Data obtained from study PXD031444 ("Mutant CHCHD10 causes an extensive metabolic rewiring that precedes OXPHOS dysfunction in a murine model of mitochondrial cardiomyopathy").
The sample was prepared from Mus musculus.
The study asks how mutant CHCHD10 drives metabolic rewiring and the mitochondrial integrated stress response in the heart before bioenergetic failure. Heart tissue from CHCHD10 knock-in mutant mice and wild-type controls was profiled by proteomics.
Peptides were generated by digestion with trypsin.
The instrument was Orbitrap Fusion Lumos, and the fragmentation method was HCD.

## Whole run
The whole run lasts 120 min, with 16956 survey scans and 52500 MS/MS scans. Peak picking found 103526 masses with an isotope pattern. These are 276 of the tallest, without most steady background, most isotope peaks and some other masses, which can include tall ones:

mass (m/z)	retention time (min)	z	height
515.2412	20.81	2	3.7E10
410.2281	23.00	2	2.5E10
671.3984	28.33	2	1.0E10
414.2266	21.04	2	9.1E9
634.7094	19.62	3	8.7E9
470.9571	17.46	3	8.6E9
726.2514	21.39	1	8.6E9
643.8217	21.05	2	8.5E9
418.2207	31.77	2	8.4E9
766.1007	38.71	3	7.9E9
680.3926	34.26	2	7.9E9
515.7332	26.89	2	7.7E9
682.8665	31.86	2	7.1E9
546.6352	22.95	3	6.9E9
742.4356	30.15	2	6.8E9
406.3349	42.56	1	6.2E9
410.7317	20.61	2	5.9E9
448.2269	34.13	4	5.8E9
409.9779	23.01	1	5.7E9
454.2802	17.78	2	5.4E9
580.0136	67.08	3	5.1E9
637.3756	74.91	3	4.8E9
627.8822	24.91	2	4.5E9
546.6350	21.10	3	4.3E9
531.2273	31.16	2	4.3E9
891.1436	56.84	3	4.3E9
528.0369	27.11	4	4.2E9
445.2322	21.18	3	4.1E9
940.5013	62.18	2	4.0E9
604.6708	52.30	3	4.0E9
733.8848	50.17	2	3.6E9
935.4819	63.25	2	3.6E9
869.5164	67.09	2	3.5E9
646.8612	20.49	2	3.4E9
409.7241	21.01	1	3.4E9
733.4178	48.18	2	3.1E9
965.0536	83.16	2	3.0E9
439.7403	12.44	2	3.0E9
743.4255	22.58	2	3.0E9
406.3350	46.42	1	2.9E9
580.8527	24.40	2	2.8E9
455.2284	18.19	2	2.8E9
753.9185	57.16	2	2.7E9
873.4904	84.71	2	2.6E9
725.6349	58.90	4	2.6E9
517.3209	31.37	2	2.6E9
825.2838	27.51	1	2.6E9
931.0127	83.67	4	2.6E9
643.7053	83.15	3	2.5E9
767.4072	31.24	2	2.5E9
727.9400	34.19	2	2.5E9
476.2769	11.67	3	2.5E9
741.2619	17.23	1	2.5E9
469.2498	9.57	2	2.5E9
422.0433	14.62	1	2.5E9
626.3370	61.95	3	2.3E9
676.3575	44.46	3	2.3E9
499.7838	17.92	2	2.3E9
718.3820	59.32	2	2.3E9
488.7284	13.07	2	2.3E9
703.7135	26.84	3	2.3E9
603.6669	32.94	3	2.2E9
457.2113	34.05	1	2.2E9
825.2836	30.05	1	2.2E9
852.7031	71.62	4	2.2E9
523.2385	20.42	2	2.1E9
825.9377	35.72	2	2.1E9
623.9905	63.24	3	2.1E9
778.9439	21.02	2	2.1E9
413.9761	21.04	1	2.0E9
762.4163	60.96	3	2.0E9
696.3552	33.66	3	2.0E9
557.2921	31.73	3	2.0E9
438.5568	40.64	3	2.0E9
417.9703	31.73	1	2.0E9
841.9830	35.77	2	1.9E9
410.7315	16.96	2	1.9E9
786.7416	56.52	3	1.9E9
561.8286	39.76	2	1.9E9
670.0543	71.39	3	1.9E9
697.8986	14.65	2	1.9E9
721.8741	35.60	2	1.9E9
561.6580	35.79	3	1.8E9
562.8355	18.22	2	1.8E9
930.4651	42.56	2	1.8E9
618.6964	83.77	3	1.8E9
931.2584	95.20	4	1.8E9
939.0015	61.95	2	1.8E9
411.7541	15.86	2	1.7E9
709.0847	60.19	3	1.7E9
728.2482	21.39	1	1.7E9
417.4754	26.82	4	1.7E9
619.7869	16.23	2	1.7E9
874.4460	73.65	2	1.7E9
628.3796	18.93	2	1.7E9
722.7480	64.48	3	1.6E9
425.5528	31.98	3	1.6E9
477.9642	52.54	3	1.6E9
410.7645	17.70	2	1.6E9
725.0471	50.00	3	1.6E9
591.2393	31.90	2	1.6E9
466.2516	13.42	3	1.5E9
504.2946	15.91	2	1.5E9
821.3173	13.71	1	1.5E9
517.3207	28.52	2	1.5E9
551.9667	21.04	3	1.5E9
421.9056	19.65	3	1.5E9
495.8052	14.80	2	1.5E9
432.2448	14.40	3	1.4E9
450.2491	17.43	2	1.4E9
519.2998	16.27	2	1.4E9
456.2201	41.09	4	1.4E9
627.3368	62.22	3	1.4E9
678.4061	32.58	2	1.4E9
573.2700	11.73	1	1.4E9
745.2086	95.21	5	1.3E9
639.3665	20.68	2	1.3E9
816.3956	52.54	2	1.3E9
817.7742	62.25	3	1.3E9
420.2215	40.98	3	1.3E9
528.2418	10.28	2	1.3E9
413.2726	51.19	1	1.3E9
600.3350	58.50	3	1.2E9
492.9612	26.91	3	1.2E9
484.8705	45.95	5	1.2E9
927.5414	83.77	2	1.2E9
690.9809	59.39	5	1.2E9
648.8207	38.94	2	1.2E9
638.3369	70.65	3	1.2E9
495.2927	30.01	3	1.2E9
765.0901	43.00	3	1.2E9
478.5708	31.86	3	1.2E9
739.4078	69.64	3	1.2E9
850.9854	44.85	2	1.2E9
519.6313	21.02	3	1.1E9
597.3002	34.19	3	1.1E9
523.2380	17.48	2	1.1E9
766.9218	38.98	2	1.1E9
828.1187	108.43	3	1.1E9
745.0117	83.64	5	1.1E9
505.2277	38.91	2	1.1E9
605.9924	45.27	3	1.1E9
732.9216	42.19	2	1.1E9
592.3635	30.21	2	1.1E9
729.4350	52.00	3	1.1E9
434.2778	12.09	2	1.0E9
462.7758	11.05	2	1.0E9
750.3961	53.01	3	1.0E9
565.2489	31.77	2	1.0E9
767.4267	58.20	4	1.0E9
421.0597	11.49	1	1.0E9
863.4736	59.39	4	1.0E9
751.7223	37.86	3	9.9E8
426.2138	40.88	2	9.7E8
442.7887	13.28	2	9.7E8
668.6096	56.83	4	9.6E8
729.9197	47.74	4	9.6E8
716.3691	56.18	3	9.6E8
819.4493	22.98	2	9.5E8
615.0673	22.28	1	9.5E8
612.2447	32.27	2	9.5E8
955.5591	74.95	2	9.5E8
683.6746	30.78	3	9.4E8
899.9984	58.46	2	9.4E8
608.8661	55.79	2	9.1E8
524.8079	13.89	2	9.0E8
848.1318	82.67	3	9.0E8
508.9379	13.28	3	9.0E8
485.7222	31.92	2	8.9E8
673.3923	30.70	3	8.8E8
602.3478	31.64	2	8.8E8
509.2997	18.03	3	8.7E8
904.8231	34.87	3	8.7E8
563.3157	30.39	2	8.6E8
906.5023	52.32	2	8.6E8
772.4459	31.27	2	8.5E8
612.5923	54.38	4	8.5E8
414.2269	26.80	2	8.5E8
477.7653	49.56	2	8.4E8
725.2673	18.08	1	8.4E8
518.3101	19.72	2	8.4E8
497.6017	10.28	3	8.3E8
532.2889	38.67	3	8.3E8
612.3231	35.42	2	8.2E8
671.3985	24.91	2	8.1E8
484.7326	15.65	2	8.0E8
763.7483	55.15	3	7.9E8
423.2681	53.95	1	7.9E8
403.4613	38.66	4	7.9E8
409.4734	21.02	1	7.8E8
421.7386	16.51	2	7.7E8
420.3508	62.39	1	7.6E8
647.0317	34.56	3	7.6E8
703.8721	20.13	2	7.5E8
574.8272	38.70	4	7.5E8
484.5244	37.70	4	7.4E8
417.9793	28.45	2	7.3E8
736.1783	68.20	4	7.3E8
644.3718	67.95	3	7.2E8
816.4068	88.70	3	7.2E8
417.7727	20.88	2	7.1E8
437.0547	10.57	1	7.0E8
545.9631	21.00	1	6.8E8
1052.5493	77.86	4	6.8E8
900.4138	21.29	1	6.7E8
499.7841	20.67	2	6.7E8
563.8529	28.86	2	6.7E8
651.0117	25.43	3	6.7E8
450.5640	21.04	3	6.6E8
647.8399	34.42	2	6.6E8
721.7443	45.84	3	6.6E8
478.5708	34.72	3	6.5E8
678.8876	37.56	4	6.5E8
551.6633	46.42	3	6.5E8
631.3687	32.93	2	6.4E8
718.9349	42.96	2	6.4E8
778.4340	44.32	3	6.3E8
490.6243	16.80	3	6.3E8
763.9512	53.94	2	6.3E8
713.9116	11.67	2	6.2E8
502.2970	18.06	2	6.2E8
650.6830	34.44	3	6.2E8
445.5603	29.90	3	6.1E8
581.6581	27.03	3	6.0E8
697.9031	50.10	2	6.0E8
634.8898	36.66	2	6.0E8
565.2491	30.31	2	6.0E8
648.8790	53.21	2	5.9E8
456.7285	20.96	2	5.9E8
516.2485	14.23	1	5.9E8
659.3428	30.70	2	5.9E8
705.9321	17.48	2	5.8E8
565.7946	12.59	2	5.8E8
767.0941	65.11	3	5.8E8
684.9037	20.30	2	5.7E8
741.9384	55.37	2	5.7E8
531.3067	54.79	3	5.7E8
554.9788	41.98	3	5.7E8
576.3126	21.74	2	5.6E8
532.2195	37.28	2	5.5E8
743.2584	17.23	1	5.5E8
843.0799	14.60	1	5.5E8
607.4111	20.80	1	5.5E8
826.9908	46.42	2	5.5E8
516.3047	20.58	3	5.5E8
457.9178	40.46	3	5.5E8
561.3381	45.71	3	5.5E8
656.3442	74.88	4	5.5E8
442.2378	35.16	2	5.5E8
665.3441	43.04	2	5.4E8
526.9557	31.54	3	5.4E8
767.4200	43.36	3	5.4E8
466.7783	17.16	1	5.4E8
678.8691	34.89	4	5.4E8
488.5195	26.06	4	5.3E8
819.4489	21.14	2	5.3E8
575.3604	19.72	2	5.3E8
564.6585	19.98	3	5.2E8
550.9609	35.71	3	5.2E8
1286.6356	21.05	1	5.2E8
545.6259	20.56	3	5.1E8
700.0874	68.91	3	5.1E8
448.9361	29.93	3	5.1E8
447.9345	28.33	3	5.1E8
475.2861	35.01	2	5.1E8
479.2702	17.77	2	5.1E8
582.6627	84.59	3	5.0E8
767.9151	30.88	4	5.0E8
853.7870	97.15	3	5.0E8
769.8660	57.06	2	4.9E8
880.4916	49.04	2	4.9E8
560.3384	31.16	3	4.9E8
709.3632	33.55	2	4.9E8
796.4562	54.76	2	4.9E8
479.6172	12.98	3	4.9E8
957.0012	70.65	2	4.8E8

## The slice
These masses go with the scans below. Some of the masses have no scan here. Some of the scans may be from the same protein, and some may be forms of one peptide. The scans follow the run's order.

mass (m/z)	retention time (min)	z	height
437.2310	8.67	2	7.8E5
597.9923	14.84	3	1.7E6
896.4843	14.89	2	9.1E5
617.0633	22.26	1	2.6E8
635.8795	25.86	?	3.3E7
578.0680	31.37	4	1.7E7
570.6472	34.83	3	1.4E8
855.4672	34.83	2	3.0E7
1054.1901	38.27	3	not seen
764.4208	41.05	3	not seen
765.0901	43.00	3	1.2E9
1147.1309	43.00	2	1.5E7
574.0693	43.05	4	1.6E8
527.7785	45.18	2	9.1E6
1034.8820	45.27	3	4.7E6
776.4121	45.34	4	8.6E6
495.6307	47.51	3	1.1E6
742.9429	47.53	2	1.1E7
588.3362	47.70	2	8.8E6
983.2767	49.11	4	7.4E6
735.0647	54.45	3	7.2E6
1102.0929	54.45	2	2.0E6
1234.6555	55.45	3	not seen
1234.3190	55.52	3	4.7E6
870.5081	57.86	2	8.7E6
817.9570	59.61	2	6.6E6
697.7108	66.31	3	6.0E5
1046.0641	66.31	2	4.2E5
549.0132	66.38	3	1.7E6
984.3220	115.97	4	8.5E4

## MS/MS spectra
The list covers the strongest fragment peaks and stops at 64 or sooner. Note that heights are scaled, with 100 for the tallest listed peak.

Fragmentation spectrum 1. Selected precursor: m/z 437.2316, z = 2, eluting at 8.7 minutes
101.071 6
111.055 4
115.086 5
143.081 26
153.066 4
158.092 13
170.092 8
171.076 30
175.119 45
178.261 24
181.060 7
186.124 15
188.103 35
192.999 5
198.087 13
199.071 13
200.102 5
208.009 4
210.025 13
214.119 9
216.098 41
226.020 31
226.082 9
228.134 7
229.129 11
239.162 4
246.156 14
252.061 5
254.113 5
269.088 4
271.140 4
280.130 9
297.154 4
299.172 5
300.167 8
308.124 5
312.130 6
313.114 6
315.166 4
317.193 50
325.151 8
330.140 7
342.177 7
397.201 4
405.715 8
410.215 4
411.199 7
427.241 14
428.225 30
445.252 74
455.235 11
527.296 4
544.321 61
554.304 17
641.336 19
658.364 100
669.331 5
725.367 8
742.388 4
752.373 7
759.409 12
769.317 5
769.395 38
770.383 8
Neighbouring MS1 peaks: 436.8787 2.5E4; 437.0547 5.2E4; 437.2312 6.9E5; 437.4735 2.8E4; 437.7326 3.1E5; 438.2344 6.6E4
Suggested sequence: not identified

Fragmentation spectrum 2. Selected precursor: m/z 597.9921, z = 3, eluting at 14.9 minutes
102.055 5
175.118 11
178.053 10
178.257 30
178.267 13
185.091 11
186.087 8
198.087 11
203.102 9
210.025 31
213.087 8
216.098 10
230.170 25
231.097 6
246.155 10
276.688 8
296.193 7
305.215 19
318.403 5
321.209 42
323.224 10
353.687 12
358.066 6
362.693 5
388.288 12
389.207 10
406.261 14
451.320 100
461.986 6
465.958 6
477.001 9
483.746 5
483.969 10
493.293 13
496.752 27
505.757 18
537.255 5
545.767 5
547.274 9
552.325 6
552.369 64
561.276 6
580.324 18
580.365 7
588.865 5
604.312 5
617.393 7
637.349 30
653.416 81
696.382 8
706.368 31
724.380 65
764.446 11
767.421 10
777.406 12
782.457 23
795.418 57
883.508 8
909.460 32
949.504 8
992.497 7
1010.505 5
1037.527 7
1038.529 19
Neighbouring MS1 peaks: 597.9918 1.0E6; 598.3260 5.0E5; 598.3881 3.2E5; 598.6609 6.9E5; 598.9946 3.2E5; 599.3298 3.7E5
Suggested sequence: (+304.21)-TSSGSANTETTK(+304.21)
Est. probability: 0.99
Peak identities: 102.055 -> Imm-E, 185.091 -> TT-H2O internal, 186.087 -> AN internal, 198.087 -> NT-H2O internal, 203.102 -> TT internal, 213.087 -> TE-H2O internal, 216.098 -> NT internal, 231.097 -> TE internal, 276.688 -> y2 2+, 305.215 -> intact tag, 406.261 -> b1, 451.320 -> y1, 493.293 -> b2, 552.325 -> a3, 552.369 -> y2, 580.324 -> b3, 637.349 -> b4, 653.416 -> y3, 696.382 -> a5, 706.368 -> b5-H2O, 724.380 -> b5, 764.446 -> y4-H2O, 767.421 -> a6, 777.406 -> b6-H2O, 782.457 -> y4, 795.418 -> b6, 883.508 -> y5, 909.460 -> b7, 992.497 -> b8-H2O, 1010.505 -> b8

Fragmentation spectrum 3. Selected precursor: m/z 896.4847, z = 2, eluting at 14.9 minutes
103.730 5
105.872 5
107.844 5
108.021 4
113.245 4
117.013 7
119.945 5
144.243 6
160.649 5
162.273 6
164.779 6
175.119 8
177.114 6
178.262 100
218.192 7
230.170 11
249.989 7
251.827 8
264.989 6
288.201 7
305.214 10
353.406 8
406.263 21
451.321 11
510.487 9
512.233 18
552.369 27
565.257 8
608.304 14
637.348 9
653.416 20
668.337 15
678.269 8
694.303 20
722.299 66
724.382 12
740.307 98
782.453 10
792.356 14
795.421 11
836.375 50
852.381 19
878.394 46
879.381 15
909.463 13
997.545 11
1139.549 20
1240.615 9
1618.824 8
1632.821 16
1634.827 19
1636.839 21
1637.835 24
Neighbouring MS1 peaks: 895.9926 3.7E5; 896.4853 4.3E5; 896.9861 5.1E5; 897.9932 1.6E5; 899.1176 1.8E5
Same neutral mass as scan 2, in a different charge state and at about the same time. Shared peaks include that scan's b4, b5, b6, b7, y1, y2, y3 and y4.
Suggested sequence: (+304.21)-TSSGSANTETTK(+304.21)
Est. probability: 0.99
Peak identities: 305.214 -> intact tag, 406.263 -> b1, 451.321 -> y1, 552.369 -> y2, 637.348 -> b4, 653.416 -> y3, 724.382 -> b5, 782.453 -> y4, 795.421 -> b6, 909.463 -> b7, 997.545 -> y6, 1139.549 -> b9

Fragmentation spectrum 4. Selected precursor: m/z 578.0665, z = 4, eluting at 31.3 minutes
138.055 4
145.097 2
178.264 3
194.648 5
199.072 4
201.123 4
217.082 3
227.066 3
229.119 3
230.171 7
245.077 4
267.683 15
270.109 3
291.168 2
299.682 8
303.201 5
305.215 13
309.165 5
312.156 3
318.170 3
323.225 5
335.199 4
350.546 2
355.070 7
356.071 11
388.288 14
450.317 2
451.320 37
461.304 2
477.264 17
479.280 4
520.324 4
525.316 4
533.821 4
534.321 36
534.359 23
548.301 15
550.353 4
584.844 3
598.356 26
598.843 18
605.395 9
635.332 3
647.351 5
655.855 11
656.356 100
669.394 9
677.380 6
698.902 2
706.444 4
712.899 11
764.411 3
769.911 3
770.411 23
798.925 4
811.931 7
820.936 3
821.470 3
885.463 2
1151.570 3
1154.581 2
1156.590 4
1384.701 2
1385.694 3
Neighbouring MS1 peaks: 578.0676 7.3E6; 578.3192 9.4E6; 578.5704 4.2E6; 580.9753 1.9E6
Suggested sequence: (+304.21)-GDASK(+304.21)EDIDTAM(+15.99)K(+304.21)
Est. probability: 0.99
Peak identities: 199.072 -> DT-H2O internal, 201.123 -> DI-CO internal, 217.082 -> DT internal, 227.066 -> ED-H2O internal, 229.119 -> DI internal, 245.077 -> ED internal, 267.683 -> y2-CH4SO 2+, 291.168 -> y2-NH3 2+, 299.682 -> y2 2+, 303.201 -> y3-CH4SO 2+, 305.215 -> intact tag, 335.199 -> y3 2+, 451.320 -> y1, 477.264 -> b2, 525.316 -> b5-H2O 2+, 534.321 -> b5 2+, 534.359 -> y2-CH4SO, 548.301 -> b3, 598.356 -> y2, 598.843 -> b6 2+, 605.395 -> y3-CH4SO, 635.332 -> b4, 647.351 -> b7-H2O 2+, 656.356 -> b7 2+, 669.394 -> y3, 677.380 -> K(+304.21)ED internal, 706.444 -> y4-CH4SO, 712.899 -> b8 2+, 764.411 -> SK(+304.21)ED internal, 770.411 -> b9 2+, 811.931 -> b10-H2O 2+, 820.936 -> b10 2+, 821.470 -> y5-CH4SO, 885.463 -> y5

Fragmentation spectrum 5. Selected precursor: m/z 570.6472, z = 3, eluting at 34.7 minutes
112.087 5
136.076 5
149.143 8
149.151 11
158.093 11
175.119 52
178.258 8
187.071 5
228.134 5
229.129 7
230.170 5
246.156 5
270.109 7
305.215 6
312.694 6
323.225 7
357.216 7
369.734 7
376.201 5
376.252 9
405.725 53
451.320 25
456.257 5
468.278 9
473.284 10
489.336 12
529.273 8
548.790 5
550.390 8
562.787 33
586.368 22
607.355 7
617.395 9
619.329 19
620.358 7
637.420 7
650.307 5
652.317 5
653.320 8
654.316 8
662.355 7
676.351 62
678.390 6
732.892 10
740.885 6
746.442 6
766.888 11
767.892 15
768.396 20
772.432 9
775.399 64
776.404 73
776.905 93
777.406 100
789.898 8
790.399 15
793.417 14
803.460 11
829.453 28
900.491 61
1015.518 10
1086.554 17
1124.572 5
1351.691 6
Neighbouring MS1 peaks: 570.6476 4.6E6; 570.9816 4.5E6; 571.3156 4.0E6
Suggested sequence: (+304.21)-YRADAGGELNLAR
Est. probability: 0.99
Peak identities: 112.087 -> Imm-R-NH3, 136.076 -> Imm-Y, 158.093 -> y1-NH3, 175.119 -> y1, 187.071 -> AD internal, 228.134 -> LN internal, 229.129 -> y2-NH3, 246.156 -> y2, 305.215 -> intact tag, 312.694 -> b2 2+, 405.725 -> b4 2+, 456.257 -> y4-NH3, 468.278 -> b1, 473.284 -> y4, 562.787 -> b8 2+, 586.368 -> y5, 607.355 -> b2-NH3, 619.329 -> b9 2+, 676.351 -> b10 2+, 678.390 -> b3-NH3, 732.892 -> b11 2+, 772.432 -> y7, 793.417 -> b4-NH3, 829.453 -> y8, 900.491 -> y9, 1015.518 -> y10, 1086.554 -> y11, 1124.572 -> b8, 1351.691 -> b10

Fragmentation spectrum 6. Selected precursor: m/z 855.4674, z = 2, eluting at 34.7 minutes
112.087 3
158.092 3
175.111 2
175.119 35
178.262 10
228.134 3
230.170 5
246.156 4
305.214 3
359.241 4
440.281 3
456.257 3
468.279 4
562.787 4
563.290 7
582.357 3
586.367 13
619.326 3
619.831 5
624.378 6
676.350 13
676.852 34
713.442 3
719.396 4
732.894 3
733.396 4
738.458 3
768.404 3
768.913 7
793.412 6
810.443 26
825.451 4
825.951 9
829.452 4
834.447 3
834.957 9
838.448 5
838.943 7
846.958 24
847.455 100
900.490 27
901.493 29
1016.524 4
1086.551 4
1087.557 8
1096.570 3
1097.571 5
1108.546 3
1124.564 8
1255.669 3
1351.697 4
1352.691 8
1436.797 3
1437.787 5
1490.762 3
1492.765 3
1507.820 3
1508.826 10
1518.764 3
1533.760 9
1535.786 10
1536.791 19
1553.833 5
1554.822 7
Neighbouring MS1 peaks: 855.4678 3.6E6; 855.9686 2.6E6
Same neutral mass as scan 5, at another charge and at about the same time. The peaks in common include that scan's b10 2+, b11 2+, y1, y2, y5, y8, y9 and y11.
Suggested sequence: (+304.21)-YRADAGGELNLAR
Est. probability: 0.99
Peak identities: 112.087 -> Imm-R-NH3, 158.092 -> y1-NH3, 175.119 -> y1, 246.156 -> y2, 305.214 -> intact tag, 359.241 -> y3, 440.281 -> a1, 456.257 -> y4-NH3, 468.279 -> b1, 562.787 -> b8 2+, 586.367 -> y5, 619.326 -> b9 2+, 624.378 -> b2, 676.350 -> b10 2+, 732.894 -> b11 2+, 733.396 -> b11 2+ M+1, 768.404 -> b12 2+, 793.412 -> b4-NH3, 810.443 -> b4, 829.452 -> y8, 846.958 -> p-NH3 2+, 900.490 -> y9, 901.493 -> y9 M+1, 1086.551 -> y11, 1096.570 -> a8, 1124.564 -> b8, 1351.697 -> b10

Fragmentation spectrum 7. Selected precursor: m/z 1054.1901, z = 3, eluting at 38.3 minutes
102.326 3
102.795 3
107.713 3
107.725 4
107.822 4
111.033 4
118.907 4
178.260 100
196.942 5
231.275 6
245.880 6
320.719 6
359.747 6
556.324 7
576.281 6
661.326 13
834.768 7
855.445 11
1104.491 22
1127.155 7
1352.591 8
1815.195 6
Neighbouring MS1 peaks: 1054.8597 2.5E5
Suggested sequence: (+304.21)-SK(+304.21)EPSSPGTDDVFTPGSSDSPSSQR
Est. probability: 0.60
Peak identities: 661.326 -> y6, 855.445 -> b11 2+, 1104.491 -> y11, 1352.591 -> y13

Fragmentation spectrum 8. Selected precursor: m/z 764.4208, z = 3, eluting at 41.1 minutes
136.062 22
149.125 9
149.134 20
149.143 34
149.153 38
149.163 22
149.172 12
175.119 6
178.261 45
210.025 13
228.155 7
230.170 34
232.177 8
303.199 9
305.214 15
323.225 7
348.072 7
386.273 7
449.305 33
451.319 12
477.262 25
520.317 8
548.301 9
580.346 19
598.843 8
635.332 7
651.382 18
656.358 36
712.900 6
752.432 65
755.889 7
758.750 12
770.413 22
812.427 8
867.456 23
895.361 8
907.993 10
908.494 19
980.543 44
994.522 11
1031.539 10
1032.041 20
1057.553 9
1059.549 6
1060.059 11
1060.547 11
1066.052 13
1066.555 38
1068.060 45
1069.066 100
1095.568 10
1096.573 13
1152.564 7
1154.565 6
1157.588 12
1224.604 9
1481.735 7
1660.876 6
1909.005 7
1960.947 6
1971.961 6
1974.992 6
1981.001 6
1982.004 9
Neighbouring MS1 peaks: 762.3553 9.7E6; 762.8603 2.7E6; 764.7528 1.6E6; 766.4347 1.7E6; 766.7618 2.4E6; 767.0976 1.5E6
Against scan 4, this peptide measures about 18.00 Da lighter. Recurring here: scan 4's b2, b3, b4, b6 2+, b7 2+, b8 2+, b9 2+ and y1. Moved by the same mass: scan 4's y5 to 867.456.
Suggested sequence: (+304.21)-GDASK(+304.21)EDIDT(-18.01)AM(+15.99)K(+304.21)
Est. probability: 0.55
Peak identities: 305.214 -> intact tag, 451.319 -> y1, 477.262 -> b2, 548.301 -> b3, 580.346 -> y2-H2O, 598.843 -> b6 2+, 635.332 -> b4, 651.382 -> y3-H2O, 656.358 -> b7 2+, 712.900 -> b8 2+, 752.432 -> y4, 758.750 -> p-NH3 3+, 770.413 -> b9 2+, 867.456 -> y5, 907.993 -> y11 2+, 908.494 -> y11 2+ M+1, 980.543 -> y6, 1095.568 -> y7, 1096.573 -> y7 M+1, 1224.604 -> y8

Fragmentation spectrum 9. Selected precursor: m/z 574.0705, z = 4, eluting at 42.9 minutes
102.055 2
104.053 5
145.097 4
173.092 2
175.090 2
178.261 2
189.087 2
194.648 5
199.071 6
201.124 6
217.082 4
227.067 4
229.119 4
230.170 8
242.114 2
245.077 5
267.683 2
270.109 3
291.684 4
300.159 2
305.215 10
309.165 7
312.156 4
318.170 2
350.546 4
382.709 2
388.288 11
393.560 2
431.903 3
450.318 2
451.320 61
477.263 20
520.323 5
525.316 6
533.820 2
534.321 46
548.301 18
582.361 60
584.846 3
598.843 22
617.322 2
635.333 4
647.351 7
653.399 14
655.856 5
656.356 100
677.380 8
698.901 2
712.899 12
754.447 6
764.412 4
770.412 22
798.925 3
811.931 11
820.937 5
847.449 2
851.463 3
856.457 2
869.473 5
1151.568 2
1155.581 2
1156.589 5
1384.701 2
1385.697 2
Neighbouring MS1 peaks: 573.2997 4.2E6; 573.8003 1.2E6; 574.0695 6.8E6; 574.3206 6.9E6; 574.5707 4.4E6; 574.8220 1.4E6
Relative to scan 4, the neutral mass is about 15.98 Da lighter. Recurring here: scan 4's b4, b5 2+, b6 2+, b7 2+, b8 2+, b9 2+, b10 2+ and y1. Moved by the same mass, divided by the ion's charge: that scan's y2 to 582.361, y2 2+ to 291.684, y3 to 653.399, y5 to 869.473.
Suggested sequence: (+304.21)-GDASK(+304.21)EDIDTAMK(+304.21)
Est. probability: 0.99
Peak identities: 102.055 -> Imm-E, 104.053 -> Imm-M, 145.097 -> TA-CO internal, 173.092 -> TA internal, 189.087 -> DT-CO internal, 199.071 -> DT-H2O internal, 201.124 -> DI-CO internal, 217.082 -> DT internal, 227.067 -> ED-H2O internal, 229.119 -> DI internal, 245.077 -> ED internal, 291.684 -> y2 2+, 305.215 -> intact tag, 451.320 -> y1, 477.263 -> b2, 525.316 -> b5-H2O 2+, 534.321 -> b5 2+, 548.301 -> b3, 582.361 -> y2, 598.843 -> b6 2+, 617.322 -> b4-H2O, 635.333 -> b4, 647.351 -> b7-H2O 2+, 653.399 -> y3, 656.356 -> b7 2+, 677.380 -> K(+304.21)ED internal, 712.899 -> b8 2+, 754.447 -> y4, 764.412 -> SK(+304.21)ED internal, 770.412 -> b9 2+, 811.931 -> b10-H2O 2+, 820.937 -> b10 2+, 847.449 -> b11-H2O 2+, 851.463 -> y5-H2O, 856.457 -> b11 2+, 869.473 -> y5

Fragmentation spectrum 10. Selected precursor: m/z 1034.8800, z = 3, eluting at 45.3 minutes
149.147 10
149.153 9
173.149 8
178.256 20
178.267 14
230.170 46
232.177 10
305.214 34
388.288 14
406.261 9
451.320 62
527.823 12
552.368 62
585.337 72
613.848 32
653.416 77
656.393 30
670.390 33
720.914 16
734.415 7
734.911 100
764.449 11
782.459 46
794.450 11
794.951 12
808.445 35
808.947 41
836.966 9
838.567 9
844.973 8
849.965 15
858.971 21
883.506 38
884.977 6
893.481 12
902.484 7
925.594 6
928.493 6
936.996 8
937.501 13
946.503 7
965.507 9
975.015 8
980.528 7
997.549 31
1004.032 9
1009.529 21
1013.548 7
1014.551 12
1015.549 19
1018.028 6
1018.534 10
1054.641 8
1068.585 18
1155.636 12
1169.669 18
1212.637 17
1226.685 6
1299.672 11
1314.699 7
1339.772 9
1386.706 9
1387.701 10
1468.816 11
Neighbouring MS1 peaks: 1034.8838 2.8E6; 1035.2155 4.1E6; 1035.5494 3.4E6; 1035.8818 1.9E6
Relative to scan 3, this peptide measures about 1310.66 Da heavier. The peaks in common include scan 3's b1, y1, y2, y3, y4 and y6.
Suggested sequence: (+304.21)-TK(+304.21)SEN(+0.98)GLEFTSSGSANTETTK(+304.21)
Est. probability: 0.99
Peak identities: 305.214 -> intact tag, 406.261 -> b1, 451.320 -> y1, 527.823 -> b4 2+, 552.368 -> y2, 585.337 -> b5 2+, 613.848 -> b6 2+, 653.416 -> y3, 670.390 -> b7 2+, 734.911 -> b8 2+, 764.449 -> y4-H2O, 782.459 -> y4, 808.445 -> b9 2+, 808.947 -> b9 2+ M+1, 838.567 -> b2, 849.965 -> b10-H2O 2+, 858.971 -> b10 2+, 883.506 -> y5, 893.481 -> b11-H2O 2+, 902.484 -> b11 2+, 925.594 -> b3, 936.996 -> b12-H2O 2+, 937.501 -> b12-H2O 2+ M+1, 965.507 -> b13-H2O 2+, 980.528 -> y6-NH3, 997.549 -> y6, 1018.028 -> b14 2+, 1018.534 -> b14 2+ M+1, 1054.641 -> b4, 1068.585 -> y7, 1169.669 -> b5, 1212.637 -> y9, 1226.685 -> b6, 1299.672 -> y10, 1339.772 -> b7, 1386.706 -> y11, 1387.701 -> y11 M+1, 1468.816 -> b8

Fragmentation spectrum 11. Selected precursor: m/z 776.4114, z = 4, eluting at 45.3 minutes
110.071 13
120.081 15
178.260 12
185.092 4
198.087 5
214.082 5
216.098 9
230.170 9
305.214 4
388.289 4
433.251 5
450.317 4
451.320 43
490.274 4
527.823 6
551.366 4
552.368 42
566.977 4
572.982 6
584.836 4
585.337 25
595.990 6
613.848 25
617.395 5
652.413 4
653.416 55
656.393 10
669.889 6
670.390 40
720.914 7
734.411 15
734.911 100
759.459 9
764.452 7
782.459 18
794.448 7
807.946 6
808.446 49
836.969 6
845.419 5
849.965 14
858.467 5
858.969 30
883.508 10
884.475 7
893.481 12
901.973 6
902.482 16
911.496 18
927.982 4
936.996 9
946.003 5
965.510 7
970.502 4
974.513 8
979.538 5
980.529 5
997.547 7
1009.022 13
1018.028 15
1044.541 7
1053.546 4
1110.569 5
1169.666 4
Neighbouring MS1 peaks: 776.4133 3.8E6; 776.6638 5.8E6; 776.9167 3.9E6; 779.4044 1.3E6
The same neutral mass as scan 10, at another charge and at about the same time. Shared peaks include that scan's b11 2+, b14 2+, y1, y2, y3, y4, y5 and y6.
Suggested sequence: (+304.21)-TK(+304.21)SEN(+0.98)GLEFTSSGSANTETTK(+304.21)
Est. probability: 0.98
Peak identities: 120.081 -> Imm-F, 198.087 -> NT-H2O internal, 216.098 -> NT internal, 305.214 -> intact tag, 433.251 -> y5-H2O 2+, 451.320 -> y1, 490.274 -> y6-H2O 2+, 527.823 -> b4 2+, 552.368 -> y2, 585.337 -> b5 2+, 613.848 -> b6 2+, 653.416 -> y3, 670.390 -> b7 2+, 734.911 -> b8 2+, 764.452 -> y4-H2O, 782.459 -> y4, 808.446 -> b9 2+, 849.965 -> b10-H2O 2+, 858.969 -> b10 2+, 883.508 -> y5, 893.481 -> b11-H2O 2+, 902.482 -> b11 2+, 936.996 -> b12-H2O 2+, 946.003 -> b12 2+, 965.510 -> b13-H2O 2+, 974.513 -> b13 2+, 979.538 -> y6-H2O, 980.529 -> y6-NH3, 997.547 -> y6, 1009.022 -> b14-H2O 2+, 1018.028 -> b14 2+, 1044.541 -> b15-H2O 2+, 1053.546 -> b15 2+, 1110.569 -> b16 2+, 1169.666 -> b5

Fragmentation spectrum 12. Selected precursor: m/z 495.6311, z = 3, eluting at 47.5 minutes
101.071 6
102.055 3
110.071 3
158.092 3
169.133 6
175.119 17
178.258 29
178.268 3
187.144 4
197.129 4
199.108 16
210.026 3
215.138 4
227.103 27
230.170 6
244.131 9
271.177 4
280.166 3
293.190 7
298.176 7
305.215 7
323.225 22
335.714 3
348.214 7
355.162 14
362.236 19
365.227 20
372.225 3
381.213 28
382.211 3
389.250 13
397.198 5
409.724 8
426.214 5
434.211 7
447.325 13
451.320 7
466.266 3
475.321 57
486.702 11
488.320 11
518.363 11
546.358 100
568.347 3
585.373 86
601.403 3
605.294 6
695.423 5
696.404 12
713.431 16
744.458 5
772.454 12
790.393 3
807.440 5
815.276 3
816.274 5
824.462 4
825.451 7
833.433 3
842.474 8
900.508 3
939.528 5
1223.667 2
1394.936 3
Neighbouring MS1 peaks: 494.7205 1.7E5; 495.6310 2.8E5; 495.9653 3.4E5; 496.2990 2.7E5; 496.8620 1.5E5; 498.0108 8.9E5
Suggested sequence: (+304.21)-GLAPEQPVTLR
Est. probability: 0.99
Peak identities: 101.071 -> Imm-Q, 102.055 -> Imm-E, 158.092 -> y1-NH3, 169.133 -> PV-CO internal, 175.119 -> y1, 187.144 -> TL-CO internal, 197.129 -> PV internal, 199.108 -> PE-CO internal, 215.138 -> TL internal, 227.103 -> PE internal, 271.177 -> y2-NH3, 280.166 -> PVT-H2O internal, 293.190 -> y5 2+, 298.176 -> PVT internal, 305.215 -> intact tag, 348.214 -> y6-H2O 2+, 355.162 -> PEQ internal, 362.236 -> b1, 372.225 -> y3-NH3, 389.250 -> y3, 447.325 -> a2, 475.321 -> b2, 488.320 -> y4, 518.363 -> a3, 546.358 -> b3, 568.347 -> y5-NH3, 585.373 -> y5, 695.423 -> y6-H2O, 696.404 -> y6-NH3, 713.431 -> y6, 744.458 -> a5, 772.454 -> b5, 824.462 -> y7-H2O, 825.451 -> y7-NH3, 842.474 -> y7, 900.508 -> b6, 939.528 -> y8

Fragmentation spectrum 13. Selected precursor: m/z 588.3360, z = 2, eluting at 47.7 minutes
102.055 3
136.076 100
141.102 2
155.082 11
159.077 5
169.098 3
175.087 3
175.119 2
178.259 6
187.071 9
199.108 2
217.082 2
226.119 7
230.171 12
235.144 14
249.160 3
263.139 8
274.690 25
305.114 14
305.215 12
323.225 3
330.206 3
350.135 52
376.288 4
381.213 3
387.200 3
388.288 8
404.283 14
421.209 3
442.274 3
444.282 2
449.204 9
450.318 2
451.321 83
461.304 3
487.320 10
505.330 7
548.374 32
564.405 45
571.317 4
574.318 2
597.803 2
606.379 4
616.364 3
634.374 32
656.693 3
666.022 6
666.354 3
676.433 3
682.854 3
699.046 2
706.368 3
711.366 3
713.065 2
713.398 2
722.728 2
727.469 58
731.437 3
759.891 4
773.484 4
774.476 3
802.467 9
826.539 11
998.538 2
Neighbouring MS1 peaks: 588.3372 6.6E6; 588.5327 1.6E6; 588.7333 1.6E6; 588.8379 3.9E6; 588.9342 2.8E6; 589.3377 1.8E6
Suggested sequence: DAYVYLK(+304.21)
Est. probability: 0.95
Peak identities: 136.076 -> Imm-Y, 159.077 -> a2, 187.071 -> b2, 235.144 -> YV-CO internal, 263.139 -> YV internal, 305.215 -> intact tag, 350.135 -> b3, 421.209 -> a4, 449.204 -> b4, 451.321 -> y1, 564.405 -> y2, 727.469 -> y3, 826.539 -> y4

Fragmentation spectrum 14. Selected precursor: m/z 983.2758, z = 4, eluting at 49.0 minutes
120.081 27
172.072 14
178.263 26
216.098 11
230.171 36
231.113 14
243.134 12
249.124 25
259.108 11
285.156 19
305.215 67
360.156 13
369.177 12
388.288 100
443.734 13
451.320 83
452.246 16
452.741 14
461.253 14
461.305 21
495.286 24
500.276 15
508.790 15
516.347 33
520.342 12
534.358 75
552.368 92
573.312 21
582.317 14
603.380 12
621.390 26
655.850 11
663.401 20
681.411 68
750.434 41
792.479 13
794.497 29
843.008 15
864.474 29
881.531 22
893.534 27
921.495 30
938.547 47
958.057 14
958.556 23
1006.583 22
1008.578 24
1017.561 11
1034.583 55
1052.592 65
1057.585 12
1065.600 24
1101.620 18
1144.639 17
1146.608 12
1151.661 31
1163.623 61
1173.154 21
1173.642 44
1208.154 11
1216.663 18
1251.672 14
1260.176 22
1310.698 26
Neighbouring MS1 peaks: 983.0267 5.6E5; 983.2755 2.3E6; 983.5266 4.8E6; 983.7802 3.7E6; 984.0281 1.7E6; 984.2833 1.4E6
Suggested sequence: TK(+304.21)SENGLEFTSSGSANTETTK(+304.21)VNGSLETK(+304.21)
Est. probability: 0.95
Peak identities: 120.081 -> Imm-F, 172.072 -> NG internal, 216.098 -> NT internal, 231.113 -> FT-H2O internal, 243.134 -> LE internal, 249.124 -> FT internal, 285.156 -> NGL internal, 305.215 -> intact tag, 451.320 -> y1, 452.246 -> b6-H2O 2+, 452.741 -> b6-NH3 2+, 461.253 -> b6 2+, 508.790 -> b7-H2O 2+, 516.347 -> b2-H2O, 520.342 -> K(+304.21)S internal, 534.358 -> b2, 552.368 -> y2, 573.312 -> b8-H2O 2+, 582.317 -> b8 2+, 603.380 -> b3-H2O, 621.390 -> b3, 655.850 -> b9 2+, 663.401 -> y3-H2O, 681.411 -> y3, 750.434 -> b4, 792.479 -> y9 2+, 794.497 -> y4, 843.008 -> y10 2+, 864.474 -> b5, 881.531 -> y5, 893.534 -> y11 2+, 921.495 -> b6, 938.547 -> y6, 958.057 -> y12 2+, 958.556 -> y12 2+ M+1, 1006.583 -> a7, 1008.578 -> y13 2+, 1017.561 -> b7-NH3, 1034.583 -> b7, 1052.592 -> y7, 1065.600 -> y14 2+, 1144.639 -> y16 2+, 1146.608 -> b8-NH3, 1151.661 -> y8, 1163.623 -> b8, 1173.154 -> y17 2+, 1208.154 -> y18-NH3 2+, 1216.663 -> y18 2+, 1251.672 -> y19-NH3 2+, 1260.176 -> y19 2+, 1310.698 -> b9

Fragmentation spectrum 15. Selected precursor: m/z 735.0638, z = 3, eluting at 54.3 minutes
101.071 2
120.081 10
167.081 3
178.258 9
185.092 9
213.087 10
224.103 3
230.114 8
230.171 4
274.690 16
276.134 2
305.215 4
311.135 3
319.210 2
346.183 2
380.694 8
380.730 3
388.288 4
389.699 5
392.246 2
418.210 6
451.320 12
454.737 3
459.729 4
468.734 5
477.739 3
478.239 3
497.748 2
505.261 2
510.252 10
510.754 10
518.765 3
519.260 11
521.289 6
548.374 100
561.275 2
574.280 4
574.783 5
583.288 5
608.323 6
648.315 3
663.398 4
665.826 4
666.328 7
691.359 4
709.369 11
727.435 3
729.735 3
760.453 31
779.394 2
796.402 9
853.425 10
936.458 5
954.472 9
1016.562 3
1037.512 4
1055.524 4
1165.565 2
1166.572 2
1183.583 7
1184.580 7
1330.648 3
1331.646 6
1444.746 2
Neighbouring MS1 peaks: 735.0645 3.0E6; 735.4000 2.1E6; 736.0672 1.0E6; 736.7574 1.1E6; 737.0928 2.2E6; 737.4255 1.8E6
Suggested sequence: (+304.21)-SESTSGTTQFIPDPK(+304.21)
Est. probability: 0.99
Peak identities: 101.071 -> Imm-Q, 120.081 -> Imm-F, 185.092 -> PD-CO internal, 213.087 -> PD internal, 230.114 -> TQ internal, 274.690 -> y2 2+, 276.134 -> QF internal, 305.215 -> intact tag, 380.730 -> y4 2+, 392.246 -> b1, 451.320 -> y1, 521.289 -> b2, 548.374 -> y2, 608.323 -> b3, 663.398 -> y3, 691.359 -> b4-H2O, 709.369 -> b4, 760.453 -> y4, 796.402 -> b5, 853.425 -> b6, 936.458 -> b7-H2O, 954.472 -> b7, 1037.512 -> b8-H2O, 1055.524 -> b8, 1165.565 -> b9-H2O, 1166.572 -> b9-H2O M+1, 1183.583 -> b9, 1184.580 -> b9 M+1, 1330.648 -> b10

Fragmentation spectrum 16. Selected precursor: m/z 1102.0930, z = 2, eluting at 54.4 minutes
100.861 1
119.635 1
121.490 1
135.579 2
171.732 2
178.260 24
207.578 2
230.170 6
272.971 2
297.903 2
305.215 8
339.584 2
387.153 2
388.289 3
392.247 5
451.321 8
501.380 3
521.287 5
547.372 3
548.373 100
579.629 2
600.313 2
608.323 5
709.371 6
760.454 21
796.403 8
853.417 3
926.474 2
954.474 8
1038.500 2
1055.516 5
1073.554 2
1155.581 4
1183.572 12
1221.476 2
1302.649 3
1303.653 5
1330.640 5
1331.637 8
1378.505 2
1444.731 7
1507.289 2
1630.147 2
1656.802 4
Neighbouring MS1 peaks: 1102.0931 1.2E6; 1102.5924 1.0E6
Same neutral mass as scan 15, at another charge and at about the same time. The peaks in common include that scan's b6, b7, b8, b9, b10, y1, y2 and y4.
Suggested sequence: (+304.21)-SESTSGTTQFIPDPK(+304.21)
Est. probability: 0.99
Peak identities: 305.215 -> intact tag, 392.247 -> b1, 451.321 -> y1, 521.287 -> b2, 548.373 -> y2, 608.323 -> b3, 709.371 -> b4, 760.454 -> y4, 796.403 -> b5, 853.417 -> b6, 926.474 -> a7, 954.474 -> b7, 1055.516 -> b8, 1155.581 -> a9, 1183.572 -> b9, 1302.649 -> a10, 1303.653 -> a10 M+1, 1330.640 -> b10, 1331.637 -> b10 M+1

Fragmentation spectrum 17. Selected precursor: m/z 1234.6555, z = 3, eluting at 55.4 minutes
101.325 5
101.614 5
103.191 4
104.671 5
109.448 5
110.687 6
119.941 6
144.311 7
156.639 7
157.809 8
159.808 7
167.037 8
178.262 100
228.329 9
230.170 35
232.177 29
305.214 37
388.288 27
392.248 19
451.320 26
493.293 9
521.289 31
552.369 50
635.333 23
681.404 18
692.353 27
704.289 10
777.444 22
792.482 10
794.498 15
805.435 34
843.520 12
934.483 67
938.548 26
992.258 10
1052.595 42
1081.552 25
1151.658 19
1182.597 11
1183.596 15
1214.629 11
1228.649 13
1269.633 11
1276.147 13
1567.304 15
Suggested sequence: (+304.21)-SENGLEFTSSGSANTETTK(+304.21)VNGSLETK(+304.21) as its M+1 isotope
Est. probability: 0.95
Could also be: (+304.21)-SENGLEFTSSGSAN(+0.98)TETTK(+304.21)VNGSLETK(+304.21), 0.05
Peak identities under the best match: 305.214 -> intact tag, 392.248 -> b1, 451.320 -> y1, 493.293 -> a2, 521.289 -> b2, 552.369 -> y2, 635.333 -> b3, 681.404 -> y3, 692.353 -> b4, 777.444 -> a5, 792.482 -> y9 2+, 794.498 -> y4, 805.435 -> b5, 934.483 -> b6, 938.548 -> y6, 1052.595 -> y7, 1081.552 -> b7, 1151.658 -> y8, 1182.597 -> b8, 1183.596 -> b8 M+1, 1228.649 -> p-NH3 3+, 1269.633 -> b9

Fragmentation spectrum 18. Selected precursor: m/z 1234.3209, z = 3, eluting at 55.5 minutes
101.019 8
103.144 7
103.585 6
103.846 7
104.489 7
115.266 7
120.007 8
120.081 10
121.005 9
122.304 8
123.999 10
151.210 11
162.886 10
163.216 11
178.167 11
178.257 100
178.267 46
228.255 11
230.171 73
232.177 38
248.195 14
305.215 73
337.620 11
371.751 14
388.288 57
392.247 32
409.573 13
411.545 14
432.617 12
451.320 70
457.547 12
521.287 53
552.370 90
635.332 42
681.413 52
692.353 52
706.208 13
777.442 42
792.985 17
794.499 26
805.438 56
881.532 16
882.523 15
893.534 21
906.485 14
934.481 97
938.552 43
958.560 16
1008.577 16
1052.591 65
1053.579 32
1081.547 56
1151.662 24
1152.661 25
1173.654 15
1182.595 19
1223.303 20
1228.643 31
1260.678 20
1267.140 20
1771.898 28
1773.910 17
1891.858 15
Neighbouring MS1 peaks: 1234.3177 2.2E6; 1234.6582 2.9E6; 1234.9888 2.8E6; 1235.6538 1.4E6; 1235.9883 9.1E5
Compared with scan 14, the neutral mass is about 229.13 Da lighter. The peaks in common include scan 14's y3, y4, y5, y6, y7, y8, y11 2+ and y13 2+. Moved by the same mass: scan 14's b3 to 392.247 (b1 here), b5 to 635.332 (b3 here), b6 to 692.353 (b4 here), b7 to 805.438 (b5 here), b8 to 934.481 (b6 here).
Suggested sequence: (+304.21)-SENGLEFTSSGSANTETTK(+304.21)VNGSLETK(+304.21)
Est. probability: 0.99
Peak identities: 120.081 -> Imm-F, 305.215 -> intact tag, 392.247 -> b1, 451.320 -> y1, 521.287 -> b2, 552.370 -> y2, 635.332 -> b3, 681.413 -> y3, 692.353 -> b4, 777.442 -> a5, 794.499 -> y4, 805.438 -> b5, 881.532 -> y5, 893.534 -> y11 2+, 906.485 -> a6, 934.481 -> b6, 938.552 -> y6, 1008.577 -> y13 2+, 1052.591 -> y7, 1081.547 -> b7, 1151.662 -> y8, 1152.661 -> y8 M+1, 1182.595 -> b8, 1228.643 -> p-NH3 3+, 1267.140 -> b19-NH3 2+

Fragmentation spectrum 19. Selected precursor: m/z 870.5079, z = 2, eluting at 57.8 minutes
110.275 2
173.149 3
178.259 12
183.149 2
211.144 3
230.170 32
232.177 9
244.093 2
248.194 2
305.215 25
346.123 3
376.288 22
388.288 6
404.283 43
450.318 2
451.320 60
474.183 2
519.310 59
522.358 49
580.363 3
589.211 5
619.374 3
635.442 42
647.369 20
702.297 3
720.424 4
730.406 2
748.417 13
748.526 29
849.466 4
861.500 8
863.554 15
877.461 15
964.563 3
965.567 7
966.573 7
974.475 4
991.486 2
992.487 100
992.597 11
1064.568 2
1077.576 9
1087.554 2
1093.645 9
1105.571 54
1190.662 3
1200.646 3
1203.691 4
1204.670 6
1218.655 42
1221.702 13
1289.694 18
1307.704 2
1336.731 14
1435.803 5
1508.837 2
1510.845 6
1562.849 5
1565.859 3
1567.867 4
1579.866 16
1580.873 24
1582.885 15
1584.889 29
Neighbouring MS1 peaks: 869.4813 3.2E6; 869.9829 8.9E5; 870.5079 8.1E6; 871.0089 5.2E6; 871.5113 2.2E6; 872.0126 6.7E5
Suggested sequence: (+304.21)-VDQTEDILAK(+304.21)
Est. probability: 0.99
Peak identities: 244.093 -> DQ internal, 305.215 -> intact tag, 346.123 -> TED internal, 376.288 -> a1, 404.283 -> b1, 451.320 -> y1, 474.183 -> DQTE internal, 519.310 -> b2, 522.358 -> y2, 619.374 -> a3, 635.442 -> y3, 647.369 -> b3, 720.424 -> a4, 730.406 -> b4-H2O, 748.417 -> b4, 748.526 -> y4, 849.466 -> a5, 861.500 -> p-H2O 2+, 863.554 -> y5, 877.461 -> b5, 974.475 -> b6-H2O, 992.487 -> b6, 992.597 -> y6, 1077.576 -> a7, 1087.554 -> b7-H2O, 1093.645 -> y7, 1105.571 -> b7, 1190.662 -> a8, 1200.646 -> b8-H2O, 1203.691 -> y8-H2O, 1204.670 -> y8-NH3, 1218.655 -> b8, 1221.702 -> y8, 1289.694 -> b9, 1336.731 -> y9

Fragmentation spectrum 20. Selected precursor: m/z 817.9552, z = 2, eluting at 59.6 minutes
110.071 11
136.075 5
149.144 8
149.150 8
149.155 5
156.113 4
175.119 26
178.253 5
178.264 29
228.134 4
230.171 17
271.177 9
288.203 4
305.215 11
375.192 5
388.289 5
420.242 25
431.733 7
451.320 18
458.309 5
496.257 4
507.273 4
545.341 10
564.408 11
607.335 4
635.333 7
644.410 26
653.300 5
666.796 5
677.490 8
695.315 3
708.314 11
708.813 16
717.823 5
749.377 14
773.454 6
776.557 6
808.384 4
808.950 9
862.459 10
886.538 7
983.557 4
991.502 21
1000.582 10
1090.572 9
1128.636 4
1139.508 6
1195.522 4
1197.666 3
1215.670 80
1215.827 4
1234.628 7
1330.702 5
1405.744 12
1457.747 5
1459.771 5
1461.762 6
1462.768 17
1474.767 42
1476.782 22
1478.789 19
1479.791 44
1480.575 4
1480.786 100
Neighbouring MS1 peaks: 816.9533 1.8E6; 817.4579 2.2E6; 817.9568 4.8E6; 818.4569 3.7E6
Suggested sequence: (+304.21)-DSQNLEVSGLLR
Est. probability: 0.99
Peak identities: 175.119 -> y1, 271.177 -> y2-NH3, 288.203 -> y2, 305.215 -> intact tag, 420.242 -> b1, 458.309 -> y4, 507.273 -> b2, 545.341 -> y5, 607.335 -> a3, 635.333 -> b3, 644.410 -> y6, 749.377 -> b4, 773.454 -> y7, 808.950 -> p-H2O 2+, 862.459 -> b5, 886.538 -> y8, 983.557 -> y9-NH3, 991.502 -> b6, 1000.582 -> y9, 1090.572 -> b7, 1128.636 -> y10, 1197.666 -> y11-H2O, 1215.670 -> y11, 1234.628 -> b9

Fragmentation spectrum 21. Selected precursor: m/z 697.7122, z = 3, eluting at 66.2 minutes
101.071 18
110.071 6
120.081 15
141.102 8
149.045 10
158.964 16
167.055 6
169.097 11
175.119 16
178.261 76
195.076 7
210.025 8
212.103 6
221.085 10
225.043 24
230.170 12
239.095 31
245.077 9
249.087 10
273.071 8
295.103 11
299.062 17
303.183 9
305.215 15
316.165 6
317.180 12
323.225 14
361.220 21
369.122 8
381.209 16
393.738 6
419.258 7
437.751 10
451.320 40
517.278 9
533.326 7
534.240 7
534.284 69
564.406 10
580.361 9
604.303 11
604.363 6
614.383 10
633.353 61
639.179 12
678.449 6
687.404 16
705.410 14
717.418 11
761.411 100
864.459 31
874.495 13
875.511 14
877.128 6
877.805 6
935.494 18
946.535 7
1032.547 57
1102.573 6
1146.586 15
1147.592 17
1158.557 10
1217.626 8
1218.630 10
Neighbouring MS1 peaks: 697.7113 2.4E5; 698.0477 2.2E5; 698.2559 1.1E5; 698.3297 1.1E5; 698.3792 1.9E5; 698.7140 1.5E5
Suggested sequence: (+304.21)-NDVQIANPAFIQDSVR
Est. probability: 0.99
Peak identities: 101.071 -> Imm-Q, 120.081 -> Imm-F, 141.102 -> PA-CO internal, 169.097 -> PA internal, 175.119 -> y1, 212.103 -> NP internal, 305.215 -> intact tag, 316.165 -> PAF internal, 361.220 -> y3, 419.258 -> b1, 534.284 -> b2, 604.303 -> y5, 633.353 -> b3, 761.411 -> b4, 864.459 -> y7, 874.495 -> b5, 935.494 -> y8, 1032.547 -> y9, 1146.586 -> y10, 1147.592 -> y10 M+1, 1217.626 -> y11, 1218.630 -> y11 M+1

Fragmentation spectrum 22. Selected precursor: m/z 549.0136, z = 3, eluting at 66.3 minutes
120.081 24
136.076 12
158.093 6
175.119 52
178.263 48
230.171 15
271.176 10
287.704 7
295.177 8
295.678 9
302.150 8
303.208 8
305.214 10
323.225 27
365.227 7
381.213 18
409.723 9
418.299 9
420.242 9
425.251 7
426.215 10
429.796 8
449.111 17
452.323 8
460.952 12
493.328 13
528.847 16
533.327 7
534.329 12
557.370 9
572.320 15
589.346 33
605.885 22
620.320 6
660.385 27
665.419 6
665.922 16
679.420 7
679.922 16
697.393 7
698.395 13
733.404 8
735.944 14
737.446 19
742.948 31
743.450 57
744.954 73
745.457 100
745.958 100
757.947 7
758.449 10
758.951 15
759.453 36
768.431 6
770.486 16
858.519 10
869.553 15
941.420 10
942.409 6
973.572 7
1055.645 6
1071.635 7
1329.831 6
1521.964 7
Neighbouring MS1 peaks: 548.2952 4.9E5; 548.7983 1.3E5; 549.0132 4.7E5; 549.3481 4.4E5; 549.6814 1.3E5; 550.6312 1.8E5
Suggested sequence: (+304.21)-IRVNVVAPGFIR
Est. probability: 0.99
Peak identities: 120.081 -> Imm-F, 158.093 -> y1-NH3, 175.119 -> y1, 271.176 -> y2-NH3, 287.704 -> b2 2+, 295.177 -> y5 2+, 302.150 -> PGF internal, 305.214 -> intact tag, 418.299 -> b1, 493.328 -> b6 2+, 528.847 -> b7 2+, 557.370 -> b2-NH3, 572.320 -> y5-NH3, 589.346 -> y5, 605.885 -> b9 2+, 660.385 -> y6, 679.420 -> b10 2+, 759.453 -> y7, 770.486 -> b4-NH3, 858.519 -> y8, 869.553 -> b5-NH3, 1071.635 -> y10

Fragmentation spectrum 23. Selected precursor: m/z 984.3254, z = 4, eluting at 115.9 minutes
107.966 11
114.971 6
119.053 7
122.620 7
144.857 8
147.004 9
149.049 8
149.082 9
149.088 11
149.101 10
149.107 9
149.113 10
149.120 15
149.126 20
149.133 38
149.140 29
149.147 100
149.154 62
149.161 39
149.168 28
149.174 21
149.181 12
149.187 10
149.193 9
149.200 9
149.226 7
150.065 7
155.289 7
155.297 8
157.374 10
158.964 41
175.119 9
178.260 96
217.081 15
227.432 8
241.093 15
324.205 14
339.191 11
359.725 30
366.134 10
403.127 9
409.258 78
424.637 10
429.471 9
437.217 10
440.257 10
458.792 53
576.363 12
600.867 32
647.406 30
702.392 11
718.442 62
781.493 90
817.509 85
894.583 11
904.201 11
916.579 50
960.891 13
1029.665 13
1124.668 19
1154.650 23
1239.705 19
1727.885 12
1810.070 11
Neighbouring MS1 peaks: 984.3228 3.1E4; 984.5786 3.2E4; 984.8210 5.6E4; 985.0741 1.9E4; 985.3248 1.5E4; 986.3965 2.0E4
Suggested sequence: (+304.21)-GITAAVVINGSVAAVGNTISYK(+304.21)DETIPPVSLLR
Est. probability: 0.90
Peak identities: 175.119 -> y1, 576.363 -> b3, 647.406 -> b4, 718.442 -> b5, 781.493 -> y7, 817.509 -> b6, 894.583 -> y8, 916.579 -> b7, 1029.665 -> b8, 1124.668 -> y10, 1239.705 -> y11

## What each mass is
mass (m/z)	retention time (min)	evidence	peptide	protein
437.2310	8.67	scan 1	unassigned	-
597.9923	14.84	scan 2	(+304.21)-TSSGSANTETTK(+304.21)	Vdac1
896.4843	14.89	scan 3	(+304.21)-TSSGSANTETTK(+304.21)	Vdac1
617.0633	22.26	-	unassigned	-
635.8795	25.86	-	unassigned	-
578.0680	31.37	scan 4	(+304.21)-GDASK(+304.21)EDIDTAM(+15.99)K(+304.21)	Hadh
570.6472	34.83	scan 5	(+304.21)-YRADAGGELNLAR	Acot2
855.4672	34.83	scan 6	(+304.21)-YRADAGGELNLAR	Acot2
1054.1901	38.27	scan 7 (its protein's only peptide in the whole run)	(+304.21)-SK(+304.21)EPSSPGTDDVFTPGSSDSPSSQR (uncertain)	Slc9a1, if the peptide is right (rests on one peptide)
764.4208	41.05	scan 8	(+304.21)-GDASK(+304.21)EDIDT(-18.01)AM(+15.99)K(+304.21) (uncertain)	Hadh, if the peptide is right
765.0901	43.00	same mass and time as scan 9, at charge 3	(+304.21)-GDASK(+304.21)EDIDTAMK(+304.21)	Hadh
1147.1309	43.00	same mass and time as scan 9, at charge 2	(+304.21)-GDASK(+304.21)EDIDTAMK(+304.21)	Hadh
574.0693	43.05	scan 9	(+304.21)-GDASK(+304.21)EDIDTAMK(+304.21)	Hadh
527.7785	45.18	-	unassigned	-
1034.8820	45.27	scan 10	(+304.21)-TK(+304.21)SEN(+0.98)GLEFTSSGSANTETTK(+304.21)	Vdac1
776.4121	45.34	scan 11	(+304.21)-TK(+304.21)SEN(+0.98)GLEFTSSGSANTETTK(+304.21)	Vdac1
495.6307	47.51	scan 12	(+304.21)-GLAPEQPVTLR	Acot2 (or a close relative)
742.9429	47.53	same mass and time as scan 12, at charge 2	(+304.21)-GLAPEQPVTLR	Acot2 (or a close relative)
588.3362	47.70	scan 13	DAYVYLK(+304.21)	Apool
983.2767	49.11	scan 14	TK(+304.21)SENGLEFTSSGSANTETTK(+304.21)VNGSLETK(+304.21)	Vdac1
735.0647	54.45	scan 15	(+304.21)-SESTSGTTQFIPDPK(+304.21)	Apool
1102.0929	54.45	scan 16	(+304.21)-SESTSGTTQFIPDPK(+304.21)	Apool
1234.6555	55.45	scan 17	(+304.21)-SENGLEFTSSGSANTETTK(+304.21)VNGSLETK(+304.21) as its M+1 isotope	Vdac1
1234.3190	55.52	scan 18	(+304.21)-SENGLEFTSSGSANTETTK(+304.21)VNGSLETK(+304.21)	Vdac1
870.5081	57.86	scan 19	(+304.21)-VDQTEDILAK(+304.21)	Hadh
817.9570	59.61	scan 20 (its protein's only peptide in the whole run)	(+304.21)-DSQNLEVSGLLR	Pxmp2 (rests on one peptide)
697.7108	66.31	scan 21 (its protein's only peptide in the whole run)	(+304.21)-NDVQIANPAFIQDSVR	Parp4 (rests on one peptide)
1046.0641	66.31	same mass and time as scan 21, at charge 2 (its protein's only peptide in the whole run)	(+304.21)-NDVQIANPAFIQDSVR	Parp4 (rests on one peptide)
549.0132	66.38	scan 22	(+304.21)-IRVNVVAPGFIR	Cbr4
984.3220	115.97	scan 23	(+304.21)-GITAAVVINGSVAAVGNTISYK(+304.21)DETIPPVSLLR	Acot2

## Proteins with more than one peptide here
- Scans 2, 3, 10, 11, 14, 17 and 18: 4 peptides of Non-selective voltage-gated ion channel VDAC1 (Vdac1, Q60932). These scans cover residues 46-74 of its 296 residues.
- Scans 4, 9 and 19: 2 peptides of Hydroxyacyl-coenzyme A dehydrogenase, mitochondrial (Hadh, Q61425). These scans cover residues 56-65 and 237-249 of its 314 residues. Scan 8 may belong here too.
- Scans 5, 6, 12 and 23: 3 peptides of Acyl-coenzyme A thioesterase 2, mitochondrial (Acot2, Q9QYR9). These scans cover residues 66-76, 93-105 and 288-320 of its 453 residues. 1 of the peptides could also come from a close relative.
- Scans 13, 15 and 16: 2 peptides of MICOS complex subunit Mic27 (Apool, Q78IK4). These scans cover residues 99-105 and 232-246 of its 265 residues.